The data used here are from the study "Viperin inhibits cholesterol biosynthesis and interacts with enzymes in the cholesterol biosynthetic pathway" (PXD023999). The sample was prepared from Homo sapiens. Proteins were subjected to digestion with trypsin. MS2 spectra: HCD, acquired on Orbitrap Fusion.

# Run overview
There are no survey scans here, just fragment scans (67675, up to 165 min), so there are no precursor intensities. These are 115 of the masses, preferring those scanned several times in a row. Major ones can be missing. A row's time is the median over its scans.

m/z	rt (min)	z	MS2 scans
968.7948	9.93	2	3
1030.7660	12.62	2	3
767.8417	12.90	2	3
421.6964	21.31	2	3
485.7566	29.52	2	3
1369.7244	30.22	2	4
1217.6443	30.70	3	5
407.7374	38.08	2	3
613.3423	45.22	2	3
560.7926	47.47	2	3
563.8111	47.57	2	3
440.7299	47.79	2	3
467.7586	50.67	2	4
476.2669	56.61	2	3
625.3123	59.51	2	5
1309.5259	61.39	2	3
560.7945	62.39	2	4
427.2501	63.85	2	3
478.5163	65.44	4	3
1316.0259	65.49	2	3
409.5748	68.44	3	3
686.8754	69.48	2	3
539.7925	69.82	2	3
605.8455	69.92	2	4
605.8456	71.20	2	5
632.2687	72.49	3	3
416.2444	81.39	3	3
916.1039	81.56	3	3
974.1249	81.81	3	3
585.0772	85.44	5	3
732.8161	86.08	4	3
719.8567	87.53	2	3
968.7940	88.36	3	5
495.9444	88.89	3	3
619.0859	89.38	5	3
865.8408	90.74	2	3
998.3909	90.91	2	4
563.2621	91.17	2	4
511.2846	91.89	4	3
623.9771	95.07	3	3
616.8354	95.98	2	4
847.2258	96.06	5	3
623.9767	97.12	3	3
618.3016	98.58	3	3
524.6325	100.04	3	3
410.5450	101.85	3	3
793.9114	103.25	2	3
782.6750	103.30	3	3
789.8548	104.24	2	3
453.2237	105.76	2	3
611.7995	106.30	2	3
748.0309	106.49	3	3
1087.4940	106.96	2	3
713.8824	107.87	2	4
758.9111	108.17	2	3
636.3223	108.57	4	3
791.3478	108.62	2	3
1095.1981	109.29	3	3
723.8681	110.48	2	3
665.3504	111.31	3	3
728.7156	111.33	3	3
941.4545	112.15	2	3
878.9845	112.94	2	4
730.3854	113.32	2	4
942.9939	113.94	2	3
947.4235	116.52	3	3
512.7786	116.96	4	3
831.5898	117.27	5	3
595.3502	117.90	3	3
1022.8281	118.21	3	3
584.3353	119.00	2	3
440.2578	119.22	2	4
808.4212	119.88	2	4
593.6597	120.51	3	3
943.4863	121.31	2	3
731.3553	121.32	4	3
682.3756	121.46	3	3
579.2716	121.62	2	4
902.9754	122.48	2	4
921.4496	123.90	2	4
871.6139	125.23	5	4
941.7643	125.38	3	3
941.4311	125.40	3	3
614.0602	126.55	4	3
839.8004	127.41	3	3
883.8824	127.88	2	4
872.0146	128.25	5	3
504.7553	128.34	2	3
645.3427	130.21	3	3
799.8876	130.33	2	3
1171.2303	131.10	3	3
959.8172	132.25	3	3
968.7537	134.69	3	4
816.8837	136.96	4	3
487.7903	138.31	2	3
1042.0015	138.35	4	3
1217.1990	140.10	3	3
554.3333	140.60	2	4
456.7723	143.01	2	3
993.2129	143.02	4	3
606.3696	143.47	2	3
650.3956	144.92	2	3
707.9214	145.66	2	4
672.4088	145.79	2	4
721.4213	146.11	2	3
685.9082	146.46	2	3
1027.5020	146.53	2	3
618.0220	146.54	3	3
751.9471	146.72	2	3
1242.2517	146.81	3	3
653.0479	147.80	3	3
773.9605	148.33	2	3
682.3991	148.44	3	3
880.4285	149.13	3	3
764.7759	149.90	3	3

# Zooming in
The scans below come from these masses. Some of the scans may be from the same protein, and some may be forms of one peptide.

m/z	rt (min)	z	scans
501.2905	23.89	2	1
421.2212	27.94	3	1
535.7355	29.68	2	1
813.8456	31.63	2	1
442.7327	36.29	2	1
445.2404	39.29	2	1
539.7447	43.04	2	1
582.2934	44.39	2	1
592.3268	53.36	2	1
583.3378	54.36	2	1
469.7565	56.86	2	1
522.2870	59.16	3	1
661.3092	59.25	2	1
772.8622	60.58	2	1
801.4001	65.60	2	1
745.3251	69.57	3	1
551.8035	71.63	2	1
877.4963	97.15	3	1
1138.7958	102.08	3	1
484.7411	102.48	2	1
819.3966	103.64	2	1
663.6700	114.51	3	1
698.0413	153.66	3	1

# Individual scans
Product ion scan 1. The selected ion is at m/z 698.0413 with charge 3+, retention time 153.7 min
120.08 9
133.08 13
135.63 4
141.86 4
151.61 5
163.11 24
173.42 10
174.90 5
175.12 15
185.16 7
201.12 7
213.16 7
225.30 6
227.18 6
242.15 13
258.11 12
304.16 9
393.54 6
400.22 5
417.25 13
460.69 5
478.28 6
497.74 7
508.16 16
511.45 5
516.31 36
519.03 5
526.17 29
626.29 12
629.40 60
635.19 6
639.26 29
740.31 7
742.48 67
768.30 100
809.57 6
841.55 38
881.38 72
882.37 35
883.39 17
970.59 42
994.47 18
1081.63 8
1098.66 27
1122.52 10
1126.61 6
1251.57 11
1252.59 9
What each peak is: 175.12 -> y1, 185.16 -> int. VI-CO, 213.16 -> int. VI, 227.18 -> int. LL, 242.15 -> int. LQ, 258.11 -> int. QE, 304.16 -> y2, 400.22 -> y3-NH3, 417.25 -> y3, 497.74 -> b9++, 508.16 -> b5-H2O, 516.31 -> y4, 526.17 -> b5, 626.29 -> b11++, 629.40 -> y5, 639.26 -> b6, 740.31 -> a7, 742.48 -> y6, 768.30 -> b7, 841.55 -> y7, 881.38 -> b8, 970.59 -> y8, 994.47 -> b9, 1081.63 -> y9-NH3, 1098.66 -> y9, 1122.52 -> b10, 1251.57 -> b11
Interpretation: C[+39.9949]HSSALELLQEVIIVLER
Estimated confidence: favoured

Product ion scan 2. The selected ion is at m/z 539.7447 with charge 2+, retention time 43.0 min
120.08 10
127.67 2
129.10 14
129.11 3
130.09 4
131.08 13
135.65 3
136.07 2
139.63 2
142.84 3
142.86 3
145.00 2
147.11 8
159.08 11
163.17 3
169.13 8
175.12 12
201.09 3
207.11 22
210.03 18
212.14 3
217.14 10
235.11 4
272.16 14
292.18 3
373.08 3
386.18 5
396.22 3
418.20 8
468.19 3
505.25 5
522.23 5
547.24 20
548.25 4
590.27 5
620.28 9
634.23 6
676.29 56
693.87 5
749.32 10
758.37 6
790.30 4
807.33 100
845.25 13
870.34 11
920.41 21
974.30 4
What each peak is: 131.08 -> a2, 159.08 -> b2, 175.12 -> y1, 272.16 -> b3, 418.20 -> y3, 547.24 -> y4, 676.29 -> y5, 790.30 -> y6-NH3, 807.33 -> y6, 920.41 -> y7
Interpretation: SAIMEENER
Estimated confidence: secure

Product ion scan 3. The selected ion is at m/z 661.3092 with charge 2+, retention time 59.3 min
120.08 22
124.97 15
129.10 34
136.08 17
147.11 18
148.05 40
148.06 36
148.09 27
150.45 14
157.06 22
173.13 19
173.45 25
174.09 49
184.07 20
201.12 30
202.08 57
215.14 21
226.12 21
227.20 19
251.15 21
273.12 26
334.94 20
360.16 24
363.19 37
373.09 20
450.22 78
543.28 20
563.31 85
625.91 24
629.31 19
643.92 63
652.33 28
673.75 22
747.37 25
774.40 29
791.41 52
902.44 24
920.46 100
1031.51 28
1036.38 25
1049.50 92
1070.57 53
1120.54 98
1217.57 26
What each peak is: 129.10 -> y1-H2O, 147.11 -> y1, 173.13 -> int. LS-CO, 174.09 -> a2, 184.07 -> b2-H2O, 201.12 -> int. LS, 202.08 -> b2, 273.12 -> b3, 363.19 -> y3, 450.22 -> y4, 563.31 -> y5, 774.40 -> y7-NH3, 791.41 -> y7, 902.44 -> y8-H2O, 920.46 -> y8, 1031.51 -> y9-H2O, 1049.50 -> y9, 1120.54 -> y10
Interpretation: NSAEEEVLSSEK
Estimated confidence: secure

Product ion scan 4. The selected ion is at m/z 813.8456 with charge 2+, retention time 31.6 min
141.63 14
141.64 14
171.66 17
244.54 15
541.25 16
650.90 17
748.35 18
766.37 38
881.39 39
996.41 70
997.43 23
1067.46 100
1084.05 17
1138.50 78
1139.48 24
What each peak is: 748.35 -> y8-H2O, 766.37 -> y8, 881.39 -> y9, 996.41 -> y10, 1067.46 -> y11, 1138.50 -> y12
Interpretation: GDTSQAADDSASTTGSR
Estimated confidence: probable

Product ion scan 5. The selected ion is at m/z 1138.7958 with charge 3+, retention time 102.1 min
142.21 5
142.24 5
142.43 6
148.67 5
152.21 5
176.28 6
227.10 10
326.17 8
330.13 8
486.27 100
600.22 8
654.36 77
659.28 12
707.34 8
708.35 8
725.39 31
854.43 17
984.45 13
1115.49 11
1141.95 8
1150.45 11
What each peak is: 227.10 -> int. PE, 326.17 -> int. PEV, 330.13 -> b3, 486.27 -> y6, 600.22 -> int. PEEED, 654.36 -> y8, 659.28 -> b6, 725.39 -> y9, 854.43 -> y10, 984.45 -> b9, 1115.49 -> b10, 1150.45 -> y23++
Interpretation: EAELESPEVMPEEEDEDDEDGGEEAPAPGGAGK
Estimated confidence: probable

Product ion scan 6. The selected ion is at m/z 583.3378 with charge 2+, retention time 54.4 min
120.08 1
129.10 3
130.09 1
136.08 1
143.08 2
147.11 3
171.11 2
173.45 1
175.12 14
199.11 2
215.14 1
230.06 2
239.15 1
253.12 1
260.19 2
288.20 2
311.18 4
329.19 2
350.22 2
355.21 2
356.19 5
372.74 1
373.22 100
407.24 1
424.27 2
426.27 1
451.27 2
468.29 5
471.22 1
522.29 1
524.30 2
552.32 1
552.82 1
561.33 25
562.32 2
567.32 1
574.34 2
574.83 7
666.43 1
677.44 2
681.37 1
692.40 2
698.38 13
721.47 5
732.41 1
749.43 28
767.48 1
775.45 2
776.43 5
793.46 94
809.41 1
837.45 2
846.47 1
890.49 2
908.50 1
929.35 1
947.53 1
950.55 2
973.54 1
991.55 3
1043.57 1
What each peak is: 171.11 -> a2, 175.12 -> y1, 199.11 -> b2, 355.21 -> y3-H2O, 356.19 -> y3-NH3, 373.22 -> y3, 451.27 -> b4-NH3, 468.29 -> b4, 471.22 -> y4-NH3, 524.30 -> y9-NH3++, 574.34 -> precursor-H2O++, 574.83 -> precursor-NH3++, 692.40 -> int. PLRPLD, 698.38 -> y6, 775.45 -> b7-H2O, 776.43 -> b7-NH3, 793.46 -> b7, 837.45 -> y7-NH3, 950.55 -> y8-NH3, 973.54 -> b9-H2O, 991.55 -> b9
Interpretation: TPLRPLDPTR
Estimated confidence: probable

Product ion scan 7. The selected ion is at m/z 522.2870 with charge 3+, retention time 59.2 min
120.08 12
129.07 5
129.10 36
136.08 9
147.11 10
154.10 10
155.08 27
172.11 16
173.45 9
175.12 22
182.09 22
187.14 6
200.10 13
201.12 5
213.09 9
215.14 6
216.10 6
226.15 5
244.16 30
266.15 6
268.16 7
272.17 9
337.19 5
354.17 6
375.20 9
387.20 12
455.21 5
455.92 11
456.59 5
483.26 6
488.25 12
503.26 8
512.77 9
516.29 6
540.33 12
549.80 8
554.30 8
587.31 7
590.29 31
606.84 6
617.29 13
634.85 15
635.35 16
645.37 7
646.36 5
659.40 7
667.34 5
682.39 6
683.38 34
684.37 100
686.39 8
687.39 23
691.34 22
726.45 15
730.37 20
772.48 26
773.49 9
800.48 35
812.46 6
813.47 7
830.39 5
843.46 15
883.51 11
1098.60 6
What each peak is: 172.11 -> a2, 175.12 -> y1, 182.09 -> b2-H2O, 200.10 -> b2, 268.16 -> int. PGL, 387.20 -> y3, 455.92 -> y13+++, 483.26 -> y4-NH3, 516.29 -> precursor-H2O+++, 549.80 -> y10++, 554.30 -> b6, 587.31 -> y5, 634.85 -> y12++, 635.35 -> y12++ M+1, 667.34 -> y6-NH3, 683.38 -> y13++, 684.37 -> y6, 812.46 -> y7, 883.51 -> y8, 1098.60 -> y10
Interpretation: QAPGLSQAKPSLPDR
Estimated confidence: secure

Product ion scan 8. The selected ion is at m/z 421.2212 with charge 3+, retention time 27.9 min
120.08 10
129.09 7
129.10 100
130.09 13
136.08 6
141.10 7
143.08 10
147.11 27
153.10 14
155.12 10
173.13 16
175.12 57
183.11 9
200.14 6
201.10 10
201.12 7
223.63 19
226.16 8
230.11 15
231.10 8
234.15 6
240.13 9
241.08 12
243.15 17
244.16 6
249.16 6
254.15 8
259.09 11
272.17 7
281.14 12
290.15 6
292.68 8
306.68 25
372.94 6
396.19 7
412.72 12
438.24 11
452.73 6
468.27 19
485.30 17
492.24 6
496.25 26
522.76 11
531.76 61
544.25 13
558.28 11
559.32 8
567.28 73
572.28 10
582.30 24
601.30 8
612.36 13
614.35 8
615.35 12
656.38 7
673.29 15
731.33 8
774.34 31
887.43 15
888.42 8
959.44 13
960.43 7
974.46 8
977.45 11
What each peak is: 143.08 -> int. AA, 173.13 -> int. SL-CO, 175.12 -> y1, 183.11 -> b2-NH3, 200.14 -> b2, 201.12 -> int. SL, 223.63 -> y3++, 230.11 -> int. AAS, 231.10 -> int. TE, 254.15 -> b3-NH3, 281.14 -> y4++, 290.15 -> y2, 396.19 -> y6++, 452.73 -> y7++, 496.25 -> y8++, 522.76 -> y9-H2O++, 531.76 -> y9++, 544.25 -> y4-NH3, 558.28 -> y10-H2O++, 567.28 -> y10++, 673.29 -> y5-NH3, 774.34 -> y6-NH3, 887.43 -> y7-NH3, 974.46 -> y8-NH3
Interpretation: KAASLTEDRDR
Estimated confidence: secure

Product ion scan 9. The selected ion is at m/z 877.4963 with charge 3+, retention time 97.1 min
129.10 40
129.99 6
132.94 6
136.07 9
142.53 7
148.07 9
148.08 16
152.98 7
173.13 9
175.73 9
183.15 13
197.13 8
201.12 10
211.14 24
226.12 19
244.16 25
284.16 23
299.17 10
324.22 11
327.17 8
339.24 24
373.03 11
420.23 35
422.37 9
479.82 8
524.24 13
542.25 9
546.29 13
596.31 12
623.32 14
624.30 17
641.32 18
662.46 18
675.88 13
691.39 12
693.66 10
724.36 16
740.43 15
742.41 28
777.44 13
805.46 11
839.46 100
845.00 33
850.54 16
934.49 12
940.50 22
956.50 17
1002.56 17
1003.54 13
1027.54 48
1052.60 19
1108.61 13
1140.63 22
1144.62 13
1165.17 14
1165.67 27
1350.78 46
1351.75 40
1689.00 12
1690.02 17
What each peak is: 129.10 -> y1-H2O, 173.13 -> a2, 183.15 -> int. PI-CO, 197.13 -> int. VP, 201.12 -> b2, 211.14 -> int. PI, 226.12 -> int. PQ, 244.16 -> y2, 284.16 -> b3-H2O, 327.17 -> int. TPQ, 339.24 -> int. PIK, 420.23 -> y8++, 542.25 -> int. PQTNT, 546.29 -> y5, 641.32 -> int. PQTNTV, 662.46 -> int. PIKPLI, 675.88 -> y13++, 724.36 -> b7-H2O, 742.41 -> y7, 839.46 -> y8, 845.00 -> y16++, 940.50 -> y9, 1027.54 -> y10, 1052.60 -> y20++, 1140.63 -> y11, 1165.17 -> y22++, 1165.67 -> y22++ M+1, 1350.78 -> y13, 1689.00 -> y16, 1690.02 -> y16 M+1
Interpretation: ISTPQTNTVPIKPLISTPPVSSQPK
Estimated confidence: secure

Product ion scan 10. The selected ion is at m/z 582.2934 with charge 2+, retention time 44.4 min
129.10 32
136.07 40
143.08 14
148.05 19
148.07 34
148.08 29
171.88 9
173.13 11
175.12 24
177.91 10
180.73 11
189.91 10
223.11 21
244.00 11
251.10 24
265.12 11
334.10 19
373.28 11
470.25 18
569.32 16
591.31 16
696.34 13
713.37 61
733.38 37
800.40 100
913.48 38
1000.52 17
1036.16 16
What each peak is: 136.07 -> immonium Y, 175.12 -> y1, 223.11 -> a2, 251.10 -> b2, 470.25 -> y4, 569.32 -> y5, 696.34 -> y7-NH3, 713.37 -> y7, 800.40 -> y8, 913.48 -> y9, 1000.52 -> y10
Interpretation: YSLSGSVAHSR
Estimated confidence: secure

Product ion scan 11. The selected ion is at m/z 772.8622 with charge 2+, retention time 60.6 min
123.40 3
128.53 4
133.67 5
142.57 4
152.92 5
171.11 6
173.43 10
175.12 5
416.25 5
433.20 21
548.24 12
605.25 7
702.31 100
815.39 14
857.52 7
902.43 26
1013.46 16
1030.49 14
What each peak is: 171.11 -> b2, 175.12 -> y1, 433.20 -> y3, 548.24 -> y4, 605.25 -> y5, 702.31 -> y6, 815.39 -> y7, 902.43 -> y8, 1013.46 -> y9-NH3, 1030.49 -> y9
Interpretation: LGDTQQSIPGN[+0.9840]EER
Estimated confidence: secure

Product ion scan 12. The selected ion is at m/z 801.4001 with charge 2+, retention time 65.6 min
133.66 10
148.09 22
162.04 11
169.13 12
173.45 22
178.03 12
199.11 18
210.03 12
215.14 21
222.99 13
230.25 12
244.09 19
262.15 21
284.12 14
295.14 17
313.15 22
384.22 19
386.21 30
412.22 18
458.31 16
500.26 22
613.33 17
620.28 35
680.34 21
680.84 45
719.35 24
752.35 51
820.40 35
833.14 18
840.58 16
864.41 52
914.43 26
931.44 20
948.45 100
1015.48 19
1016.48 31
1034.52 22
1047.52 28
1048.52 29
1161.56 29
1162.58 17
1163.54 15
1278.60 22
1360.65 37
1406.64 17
What each peak is: 215.14 -> a2, 313.15 -> int. PTN, 412.22 -> int. PTNV, 620.28 -> y5, 719.35 -> y6, 820.40 -> y7, 931.44 -> y8-NH3, 948.45 -> y8, 1047.52 -> y9, 1048.52 -> y9 M+1, 1161.56 -> y10
Interpretation: LEPTNVQTVTC[+57.0215]SPR
Estimated confidence: secure

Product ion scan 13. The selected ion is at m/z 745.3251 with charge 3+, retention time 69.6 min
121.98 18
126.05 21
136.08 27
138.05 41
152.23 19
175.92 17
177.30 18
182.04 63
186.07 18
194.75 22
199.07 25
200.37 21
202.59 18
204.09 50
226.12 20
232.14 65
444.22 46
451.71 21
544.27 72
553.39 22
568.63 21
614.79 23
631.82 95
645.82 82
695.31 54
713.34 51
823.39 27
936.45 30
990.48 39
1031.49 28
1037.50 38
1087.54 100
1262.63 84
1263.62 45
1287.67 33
What each peak is: 136.08 -> immonium Y, 199.07 -> b2-CH4SO, 232.14 -> y2, 444.22 -> y4, 631.82 -> y11++, 695.31 -> y6, 713.34 -> y12++, 823.39 -> y7, 936.45 -> y8, 1037.50 -> y9, 1262.63 -> y11
Interpretation: DM[+15.9949]GSC[+57.0215]EIYPQTIQHNPN[+0.9840]GR
Estimated confidence: probable

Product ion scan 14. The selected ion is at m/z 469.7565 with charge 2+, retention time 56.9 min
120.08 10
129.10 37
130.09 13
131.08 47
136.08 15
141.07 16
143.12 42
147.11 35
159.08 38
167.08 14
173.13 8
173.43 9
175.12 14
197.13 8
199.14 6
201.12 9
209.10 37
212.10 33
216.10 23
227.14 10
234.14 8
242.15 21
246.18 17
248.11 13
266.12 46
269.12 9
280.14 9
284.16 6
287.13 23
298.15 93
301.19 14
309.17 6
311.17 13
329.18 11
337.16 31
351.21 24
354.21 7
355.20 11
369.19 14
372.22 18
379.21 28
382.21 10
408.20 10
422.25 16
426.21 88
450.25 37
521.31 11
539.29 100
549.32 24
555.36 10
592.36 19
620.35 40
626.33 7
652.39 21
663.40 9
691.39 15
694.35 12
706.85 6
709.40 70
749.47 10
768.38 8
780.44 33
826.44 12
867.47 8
What each peak is: 131.08 -> a2, 141.07 -> b2-H2O, 159.08 -> b2, 209.10 -> int. AH, 212.10 -> b3-H2O, 216.10 -> int. SAG, 242.15 -> int. AGL, 266.12 -> int. GAH, 269.12 -> b4-H2O, 280.14 -> y3-H2O, 287.13 -> b4, 298.15 -> y3, 329.18 -> int. SAGL, 337.16 -> int. GAHA, 355.20 -> y8++, 369.19 -> y4, 379.21 -> int. LGAH, 382.21 -> b5-H2O, 426.21 -> y5, 539.29 -> y6, 652.39 -> y7, 709.40 -> y8, 780.44 -> y9, 867.47 -> y10
Interpretation: ASAGLLGAHAA
Estimated confidence: secure

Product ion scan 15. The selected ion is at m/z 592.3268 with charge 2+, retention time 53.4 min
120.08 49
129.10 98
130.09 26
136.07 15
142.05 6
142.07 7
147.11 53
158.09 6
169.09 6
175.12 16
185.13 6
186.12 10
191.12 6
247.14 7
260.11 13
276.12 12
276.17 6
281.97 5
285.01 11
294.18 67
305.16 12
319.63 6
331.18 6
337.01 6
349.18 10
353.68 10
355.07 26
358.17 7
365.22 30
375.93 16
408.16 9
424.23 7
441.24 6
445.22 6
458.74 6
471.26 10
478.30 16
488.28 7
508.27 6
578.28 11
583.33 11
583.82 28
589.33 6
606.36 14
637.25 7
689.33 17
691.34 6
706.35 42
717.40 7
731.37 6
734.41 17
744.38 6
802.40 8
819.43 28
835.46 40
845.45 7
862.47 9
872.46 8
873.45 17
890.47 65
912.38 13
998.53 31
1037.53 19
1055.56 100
What each peak is: 120.08 -> immonium F, 129.10 -> y1-H2O, 130.09 -> y1-NH3, 136.07 -> immonium Y, 147.11 -> y1, 276.17 -> y2-H2O, 294.18 -> y2, 583.33 -> precursor-H2O++, 583.82 -> precursor-NH3++, 872.46 -> b7-H2O, 873.45 -> b7-NH3, 890.47 -> b7, 1037.53 -> b8, 1055.56 -> y8
Interpretation: KQDLYNKFK
Estimated confidence: uncertain

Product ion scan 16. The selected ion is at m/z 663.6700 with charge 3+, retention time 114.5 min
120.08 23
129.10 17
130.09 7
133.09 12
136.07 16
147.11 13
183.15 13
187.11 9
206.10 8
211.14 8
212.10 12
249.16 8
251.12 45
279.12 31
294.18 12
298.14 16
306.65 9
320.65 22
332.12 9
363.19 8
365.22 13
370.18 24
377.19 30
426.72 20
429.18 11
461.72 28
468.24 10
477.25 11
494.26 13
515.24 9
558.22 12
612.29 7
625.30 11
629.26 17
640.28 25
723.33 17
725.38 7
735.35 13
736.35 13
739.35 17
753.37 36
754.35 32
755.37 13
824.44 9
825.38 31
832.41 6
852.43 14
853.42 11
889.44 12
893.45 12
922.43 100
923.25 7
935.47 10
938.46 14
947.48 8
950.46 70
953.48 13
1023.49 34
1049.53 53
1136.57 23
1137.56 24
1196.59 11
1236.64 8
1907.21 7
What each peak is: 120.08 -> immonium F, 129.10 -> y1-H2O, 130.09 -> y1-NH3, 147.11 -> y1, 183.15 -> a2, 211.14 -> b2, 212.10 -> int. PN, 294.18 -> y2, 298.14 -> int. PAE, 365.22 -> y3, 377.19 -> b7++, 426.72 -> b8++, 461.72 -> y8++, 494.26 -> y4, 558.22 -> int. PAEME, 625.30 -> y5, 629.26 -> int. PAEMEA, 640.28 -> int. PNFGSH, 735.35 -> b7-H2O, 736.35 -> b7-NH3, 739.35 -> b14-NH3++, 753.37 -> b7, 754.35 -> y6, 824.44 -> a8, 825.38 -> y7, 832.41 -> y15++, 852.43 -> b8, 889.44 -> y16++, 922.43 -> y8, 1023.49 -> y9, 1049.53 -> b10-NH3, 1136.57 -> y10
Interpretation: LPNFGSHVLTPAEMEAFK with an M+1 precursor
Estimated confidence: probable

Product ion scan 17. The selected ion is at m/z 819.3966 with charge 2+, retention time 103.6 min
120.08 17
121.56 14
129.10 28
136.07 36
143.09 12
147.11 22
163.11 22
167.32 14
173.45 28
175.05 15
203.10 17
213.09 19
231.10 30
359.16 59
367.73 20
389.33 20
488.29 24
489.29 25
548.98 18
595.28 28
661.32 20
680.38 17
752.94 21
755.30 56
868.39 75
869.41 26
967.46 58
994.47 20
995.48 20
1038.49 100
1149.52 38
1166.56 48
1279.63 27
What each peak is: 129.10 -> y1-H2O, 147.11 -> y1, 203.10 -> a2, 213.09 -> b2-H2O, 231.10 -> b2, 359.16 -> b3, 595.28 -> y5, 755.30 -> y6, 868.39 -> y7, 967.46 -> y8, 1038.49 -> y9, 1149.52 -> y10-NH3, 1166.56 -> y10, 1279.63 -> y11
Interpretation: TEQLQAVLC[+57.0215]STMEK
Estimated confidence: secure

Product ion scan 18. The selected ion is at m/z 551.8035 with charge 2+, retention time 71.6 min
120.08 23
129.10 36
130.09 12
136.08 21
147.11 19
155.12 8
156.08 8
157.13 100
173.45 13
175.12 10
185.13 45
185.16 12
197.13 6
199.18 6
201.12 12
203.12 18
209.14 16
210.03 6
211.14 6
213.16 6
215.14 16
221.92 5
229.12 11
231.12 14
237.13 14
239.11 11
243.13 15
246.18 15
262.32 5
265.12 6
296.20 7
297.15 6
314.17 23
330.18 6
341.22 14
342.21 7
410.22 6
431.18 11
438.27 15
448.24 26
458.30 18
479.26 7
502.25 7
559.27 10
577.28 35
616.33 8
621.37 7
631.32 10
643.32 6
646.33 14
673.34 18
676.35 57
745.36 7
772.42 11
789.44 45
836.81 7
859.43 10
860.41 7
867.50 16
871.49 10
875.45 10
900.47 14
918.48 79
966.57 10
What each peak is: 129.10 -> y1-H2O, 130.09 -> y1-NH3, 147.11 -> y1, 157.13 -> a2, 185.13 -> b2, 185.16 -> int. IV-CO, 201.12 -> int. VE-CO, 213.16 -> int. IV, 215.14 -> int. IE-CO, 229.12 -> int. VE, 243.13 -> int. IE, 246.18 -> y2, 314.17 -> b3, 342.21 -> int. EIV, 431.18 -> int. VESD, 448.24 -> y4, 559.27 -> y5-H2O, 577.28 -> y5, 676.35 -> y6, 789.44 -> y7, 900.47 -> y8-H2O, 918.48 -> y8
Interpretation: AIEIVESDVK
Estimated confidence: secure
Another precursor seems to contribute: VMVVGPTDVGK/2 at m/z 551.30, with 231.12 -> b2, 330.18 -> b3, 616.33 -> y6, 772.42 -> y8, 871.49 -> y9

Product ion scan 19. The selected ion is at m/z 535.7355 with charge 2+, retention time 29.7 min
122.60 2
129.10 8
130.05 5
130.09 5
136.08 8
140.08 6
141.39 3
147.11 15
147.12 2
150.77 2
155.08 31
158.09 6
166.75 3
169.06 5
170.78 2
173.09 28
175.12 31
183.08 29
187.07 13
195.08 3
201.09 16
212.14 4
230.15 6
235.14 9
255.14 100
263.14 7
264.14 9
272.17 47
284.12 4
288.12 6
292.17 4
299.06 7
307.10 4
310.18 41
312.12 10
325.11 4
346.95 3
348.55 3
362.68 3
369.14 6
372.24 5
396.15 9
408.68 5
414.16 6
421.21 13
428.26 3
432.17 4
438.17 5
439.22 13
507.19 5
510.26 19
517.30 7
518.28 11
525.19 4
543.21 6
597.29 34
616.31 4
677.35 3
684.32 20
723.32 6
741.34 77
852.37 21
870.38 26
What each peak is: 129.10 -> y1-H2O, 130.09 -> y1-NH3, 136.08 -> immonium Y, 147.11 -> y1, 169.06 -> int. EG-H2O, 173.09 -> a2, 183.08 -> b2-H2O, 187.07 -> int. EG, 201.09 -> b2, 288.12 -> int. SAE, 292.17 -> y2-H2O, 310.18 -> y2, 312.12 -> b3-H2O, 369.14 -> b4-H2O, 421.21 -> y3-H2O, 439.22 -> y3, 510.26 -> y4, 543.21 -> b6-H2O, 597.29 -> y5, 684.32 -> y6, 723.32 -> y7-H2O, 741.34 -> y7, 852.37 -> y8-H2O, 870.38 -> y8
Interpretation: EAEGSSAEYK
Estimated confidence: secure

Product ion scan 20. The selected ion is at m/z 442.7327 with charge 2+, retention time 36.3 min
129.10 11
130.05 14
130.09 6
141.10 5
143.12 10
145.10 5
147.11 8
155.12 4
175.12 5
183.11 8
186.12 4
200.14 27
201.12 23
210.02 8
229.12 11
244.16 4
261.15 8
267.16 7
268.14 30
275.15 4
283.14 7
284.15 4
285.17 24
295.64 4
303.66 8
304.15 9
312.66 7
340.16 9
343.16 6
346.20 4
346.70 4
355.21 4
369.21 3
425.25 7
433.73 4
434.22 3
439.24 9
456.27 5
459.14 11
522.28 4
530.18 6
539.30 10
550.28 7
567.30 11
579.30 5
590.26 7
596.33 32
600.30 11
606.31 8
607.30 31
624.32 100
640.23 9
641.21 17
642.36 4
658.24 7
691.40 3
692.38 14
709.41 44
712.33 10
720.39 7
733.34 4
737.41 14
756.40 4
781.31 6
What each peak is: 130.05 -> y1-H2O, 261.15 -> y2, 267.16 -> b2-H2O, 268.14 -> b2-NH3, 275.15 -> b5-H2O++, 283.14 -> int. PGQ, 284.15 -> b5++, 285.17 -> b2, 303.66 -> b6-H2O++, 304.15 -> b6-NH3++, 312.66 -> b6++, 340.16 -> int. PGQG, 369.21 -> b7++, 433.73 -> precursor-H2O++, 434.22 -> precursor-NH3++, 439.24 -> b4, 539.30 -> a5, 550.28 -> b5-NH3, 567.30 -> b5, 596.33 -> a6, 600.30 -> y6, 606.31 -> b6-H2O, 607.30 -> b6-NH3, 624.32 -> b6, 709.41 -> a7, 720.39 -> b7-NH3, 737.41 -> b7, 756.40 -> y7
Interpretation: QRPGQGLE
Estimated confidence: secure

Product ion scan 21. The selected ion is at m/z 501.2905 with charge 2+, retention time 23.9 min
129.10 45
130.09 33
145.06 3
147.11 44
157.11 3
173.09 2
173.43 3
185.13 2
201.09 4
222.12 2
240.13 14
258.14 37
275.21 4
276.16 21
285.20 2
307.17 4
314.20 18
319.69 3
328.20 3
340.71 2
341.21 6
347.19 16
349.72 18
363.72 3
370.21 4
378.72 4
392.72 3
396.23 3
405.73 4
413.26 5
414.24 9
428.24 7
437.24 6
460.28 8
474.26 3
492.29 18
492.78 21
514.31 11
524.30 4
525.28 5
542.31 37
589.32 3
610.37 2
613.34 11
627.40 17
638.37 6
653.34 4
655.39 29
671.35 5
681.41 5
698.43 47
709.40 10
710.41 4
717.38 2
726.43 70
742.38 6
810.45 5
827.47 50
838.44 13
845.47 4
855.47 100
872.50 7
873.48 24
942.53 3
What each peak is: 129.10 -> y1-H2O, 130.09 -> y1-NH3, 147.11 -> y1, 173.09 -> int. AE-CO, 185.13 -> int. LA, 201.09 -> int. AE, 258.14 -> y2-H2O, 276.16 -> y2, 285.20 -> b2, 319.69 -> b5-NH3++, 328.20 -> b5++, 347.19 -> y3, 363.72 -> b6++, 396.23 -> b3-NH3, 413.26 -> b3, 414.24 -> y7-H2O++, 428.24 -> b7++, 460.28 -> y4, 492.29 -> precursor-H2O++, 492.78 -> precursor-NH3++, 514.31 -> a4, 524.30 -> b4-H2O, 525.28 -> b4-NH3, 542.31 -> b4, 589.32 -> y5, 627.40 -> a5, 638.37 -> b5-NH3, 655.39 -> b5, 698.43 -> a6, 709.40 -> b6-NH3, 717.38 -> y6, 726.43 -> b6, 827.47 -> a7, 838.44 -> b7-NH3, 845.47 -> y7, 855.47 -> b7
Interpretation: RKQELAEK
Estimated confidence: secure

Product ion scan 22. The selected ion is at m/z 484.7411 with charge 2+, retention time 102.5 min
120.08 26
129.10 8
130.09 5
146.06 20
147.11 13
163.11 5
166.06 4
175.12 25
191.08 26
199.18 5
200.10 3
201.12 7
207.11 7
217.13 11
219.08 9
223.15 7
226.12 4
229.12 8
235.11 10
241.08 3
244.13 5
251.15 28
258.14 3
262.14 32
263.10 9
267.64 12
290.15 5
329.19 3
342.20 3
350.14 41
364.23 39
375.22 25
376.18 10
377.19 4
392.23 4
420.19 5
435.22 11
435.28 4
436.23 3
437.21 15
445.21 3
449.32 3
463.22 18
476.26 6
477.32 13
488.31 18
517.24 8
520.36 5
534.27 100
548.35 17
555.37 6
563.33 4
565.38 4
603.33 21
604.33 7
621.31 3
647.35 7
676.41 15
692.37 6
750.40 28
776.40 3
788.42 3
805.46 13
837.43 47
What each peak is: 120.08 -> immonium F, 129.10 -> y1-H2O, 130.09 -> y1-NH3, 147.11 -> y1, 191.08 -> a2, 219.08 -> b2, 244.13 -> y2-H2O, 262.14 -> y2, 342.20 -> int. DII, 350.14 -> int. SFD, 375.22 -> y3, 463.22 -> int. SFDI, 488.31 -> y4, 603.33 -> y5, 750.40 -> y6, 837.43 -> y7
Interpretation: MSFDIIDK
Estimated confidence: secure

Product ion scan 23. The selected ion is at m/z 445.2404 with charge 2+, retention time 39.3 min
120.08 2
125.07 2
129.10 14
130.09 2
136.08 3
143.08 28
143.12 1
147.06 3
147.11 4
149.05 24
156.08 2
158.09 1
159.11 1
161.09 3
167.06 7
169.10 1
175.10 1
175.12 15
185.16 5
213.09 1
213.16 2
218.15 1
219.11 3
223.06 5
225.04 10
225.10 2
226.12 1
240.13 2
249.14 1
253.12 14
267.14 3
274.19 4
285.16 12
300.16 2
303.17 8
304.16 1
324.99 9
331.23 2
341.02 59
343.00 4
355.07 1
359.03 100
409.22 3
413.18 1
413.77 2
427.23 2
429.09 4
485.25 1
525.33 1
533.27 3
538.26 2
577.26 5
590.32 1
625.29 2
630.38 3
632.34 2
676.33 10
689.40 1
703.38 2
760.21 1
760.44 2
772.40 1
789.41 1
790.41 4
What each peak is: 158.09 -> y1-NH3, 159.11 -> a2, 169.10 -> b2-H2O, 175.12 -> y1, 240.13 -> b3-H2O, 274.19 -> y2, 533.27 -> y5, 632.34 -> y6, 703.38 -> y7, 790.41 -> y8
Interpretation: VSAVSGDVR
Estimated confidence: probable

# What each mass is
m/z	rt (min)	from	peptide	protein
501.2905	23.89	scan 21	RKQELAEK	TRIM21
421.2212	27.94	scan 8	KAASLTEDRDR	EIF4G1
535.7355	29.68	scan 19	EAEGSSAEYK	NASP
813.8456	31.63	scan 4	GDTSQAADDSASTTGSR	ZBTB1
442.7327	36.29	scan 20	QRPGQGLE	-
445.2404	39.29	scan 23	VSAVSGDVR	CDC6
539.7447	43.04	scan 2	SAIMEENER	ZBTB1
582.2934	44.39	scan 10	YSLSGSVAHSR	SUGP2
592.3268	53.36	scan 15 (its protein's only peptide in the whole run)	KQDLYNKFK (only a guess)	IFNLR1, if the peptide is right (rests on one peptide)
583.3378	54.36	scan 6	TPLRPLDPTR	EIF4G1
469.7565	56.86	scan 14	ASAGLLGAHAA	C4A (or a close relative)
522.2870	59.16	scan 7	QAPGLSQAKPSLPDR	SUGP2
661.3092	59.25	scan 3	NSAEEEVLSSEK	PHF14
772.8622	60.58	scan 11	LGDTQQSIPGN[+0.9840]EER	TRIM21
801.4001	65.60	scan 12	LEPTNVQTVTC[+57.0215]SPR	CDC6
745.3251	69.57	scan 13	DM[+15.9949]GSC[+57.0215]EIYPQTIQHNPN[+0.9840]GR	COPB2
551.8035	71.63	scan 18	AIEIVESDVK	CDC6
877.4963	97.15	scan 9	ISTPQTNTVPIKPLISTPPVSSQPK	WAC
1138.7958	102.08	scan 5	EAELESPEVMPEEEDEDDEDGGEEAPAPGGAGK	SUGP2
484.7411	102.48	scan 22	MSFDIIDK	SUGP2
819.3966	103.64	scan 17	TEQLQAVLC[+57.0215]STMEK	WDR18
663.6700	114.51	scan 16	LPNFGSHVLTPAEMEAFK with an M+1 precursor	GAPVD1
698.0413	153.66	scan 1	C[+39.9949]HSSALELLQEVIIVLER (uncertain)	TRIM21, if the peptide is right

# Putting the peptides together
- Scans 2 and 4: 2 peptides of Zinc finger and BTB domain-containing protein 1 (ZBTB1, Q9Y2K1). These scans cover residues 286-302 and 564-572 of its 713 residues.
- Scans 5, 7, 10 and 22: 4 peptides of SURP and G-patch domain-containing protein 2 (SUGP2, Q8IX01). These scans cover residues 63-73, 314-321, 716-730 and 882-914 of its 1082 residues.
- Scans 6 and 8: 2 peptides of Eukaryotic translation initiation factor 4 gamma 1 (EIF4G1, Q04637). These scans cover residues 647-656 and 1206-1216 of its 1599 residues.
- Scans 11 and 21: 2 peptides of E3 ubiquitin-protein ligase TRIM21 (TRIM21, P19474). These scans cover residues 148-155 and 311-324 of its 475 residues. Scan 1 may belong here too.
- Scans 12, 18 and 23: 3 peptides of Cell division control protein 6 homolog (CDC6, Q99741). These scans cover residues 34-47, 380-388 and 397-406 of its 560 residues.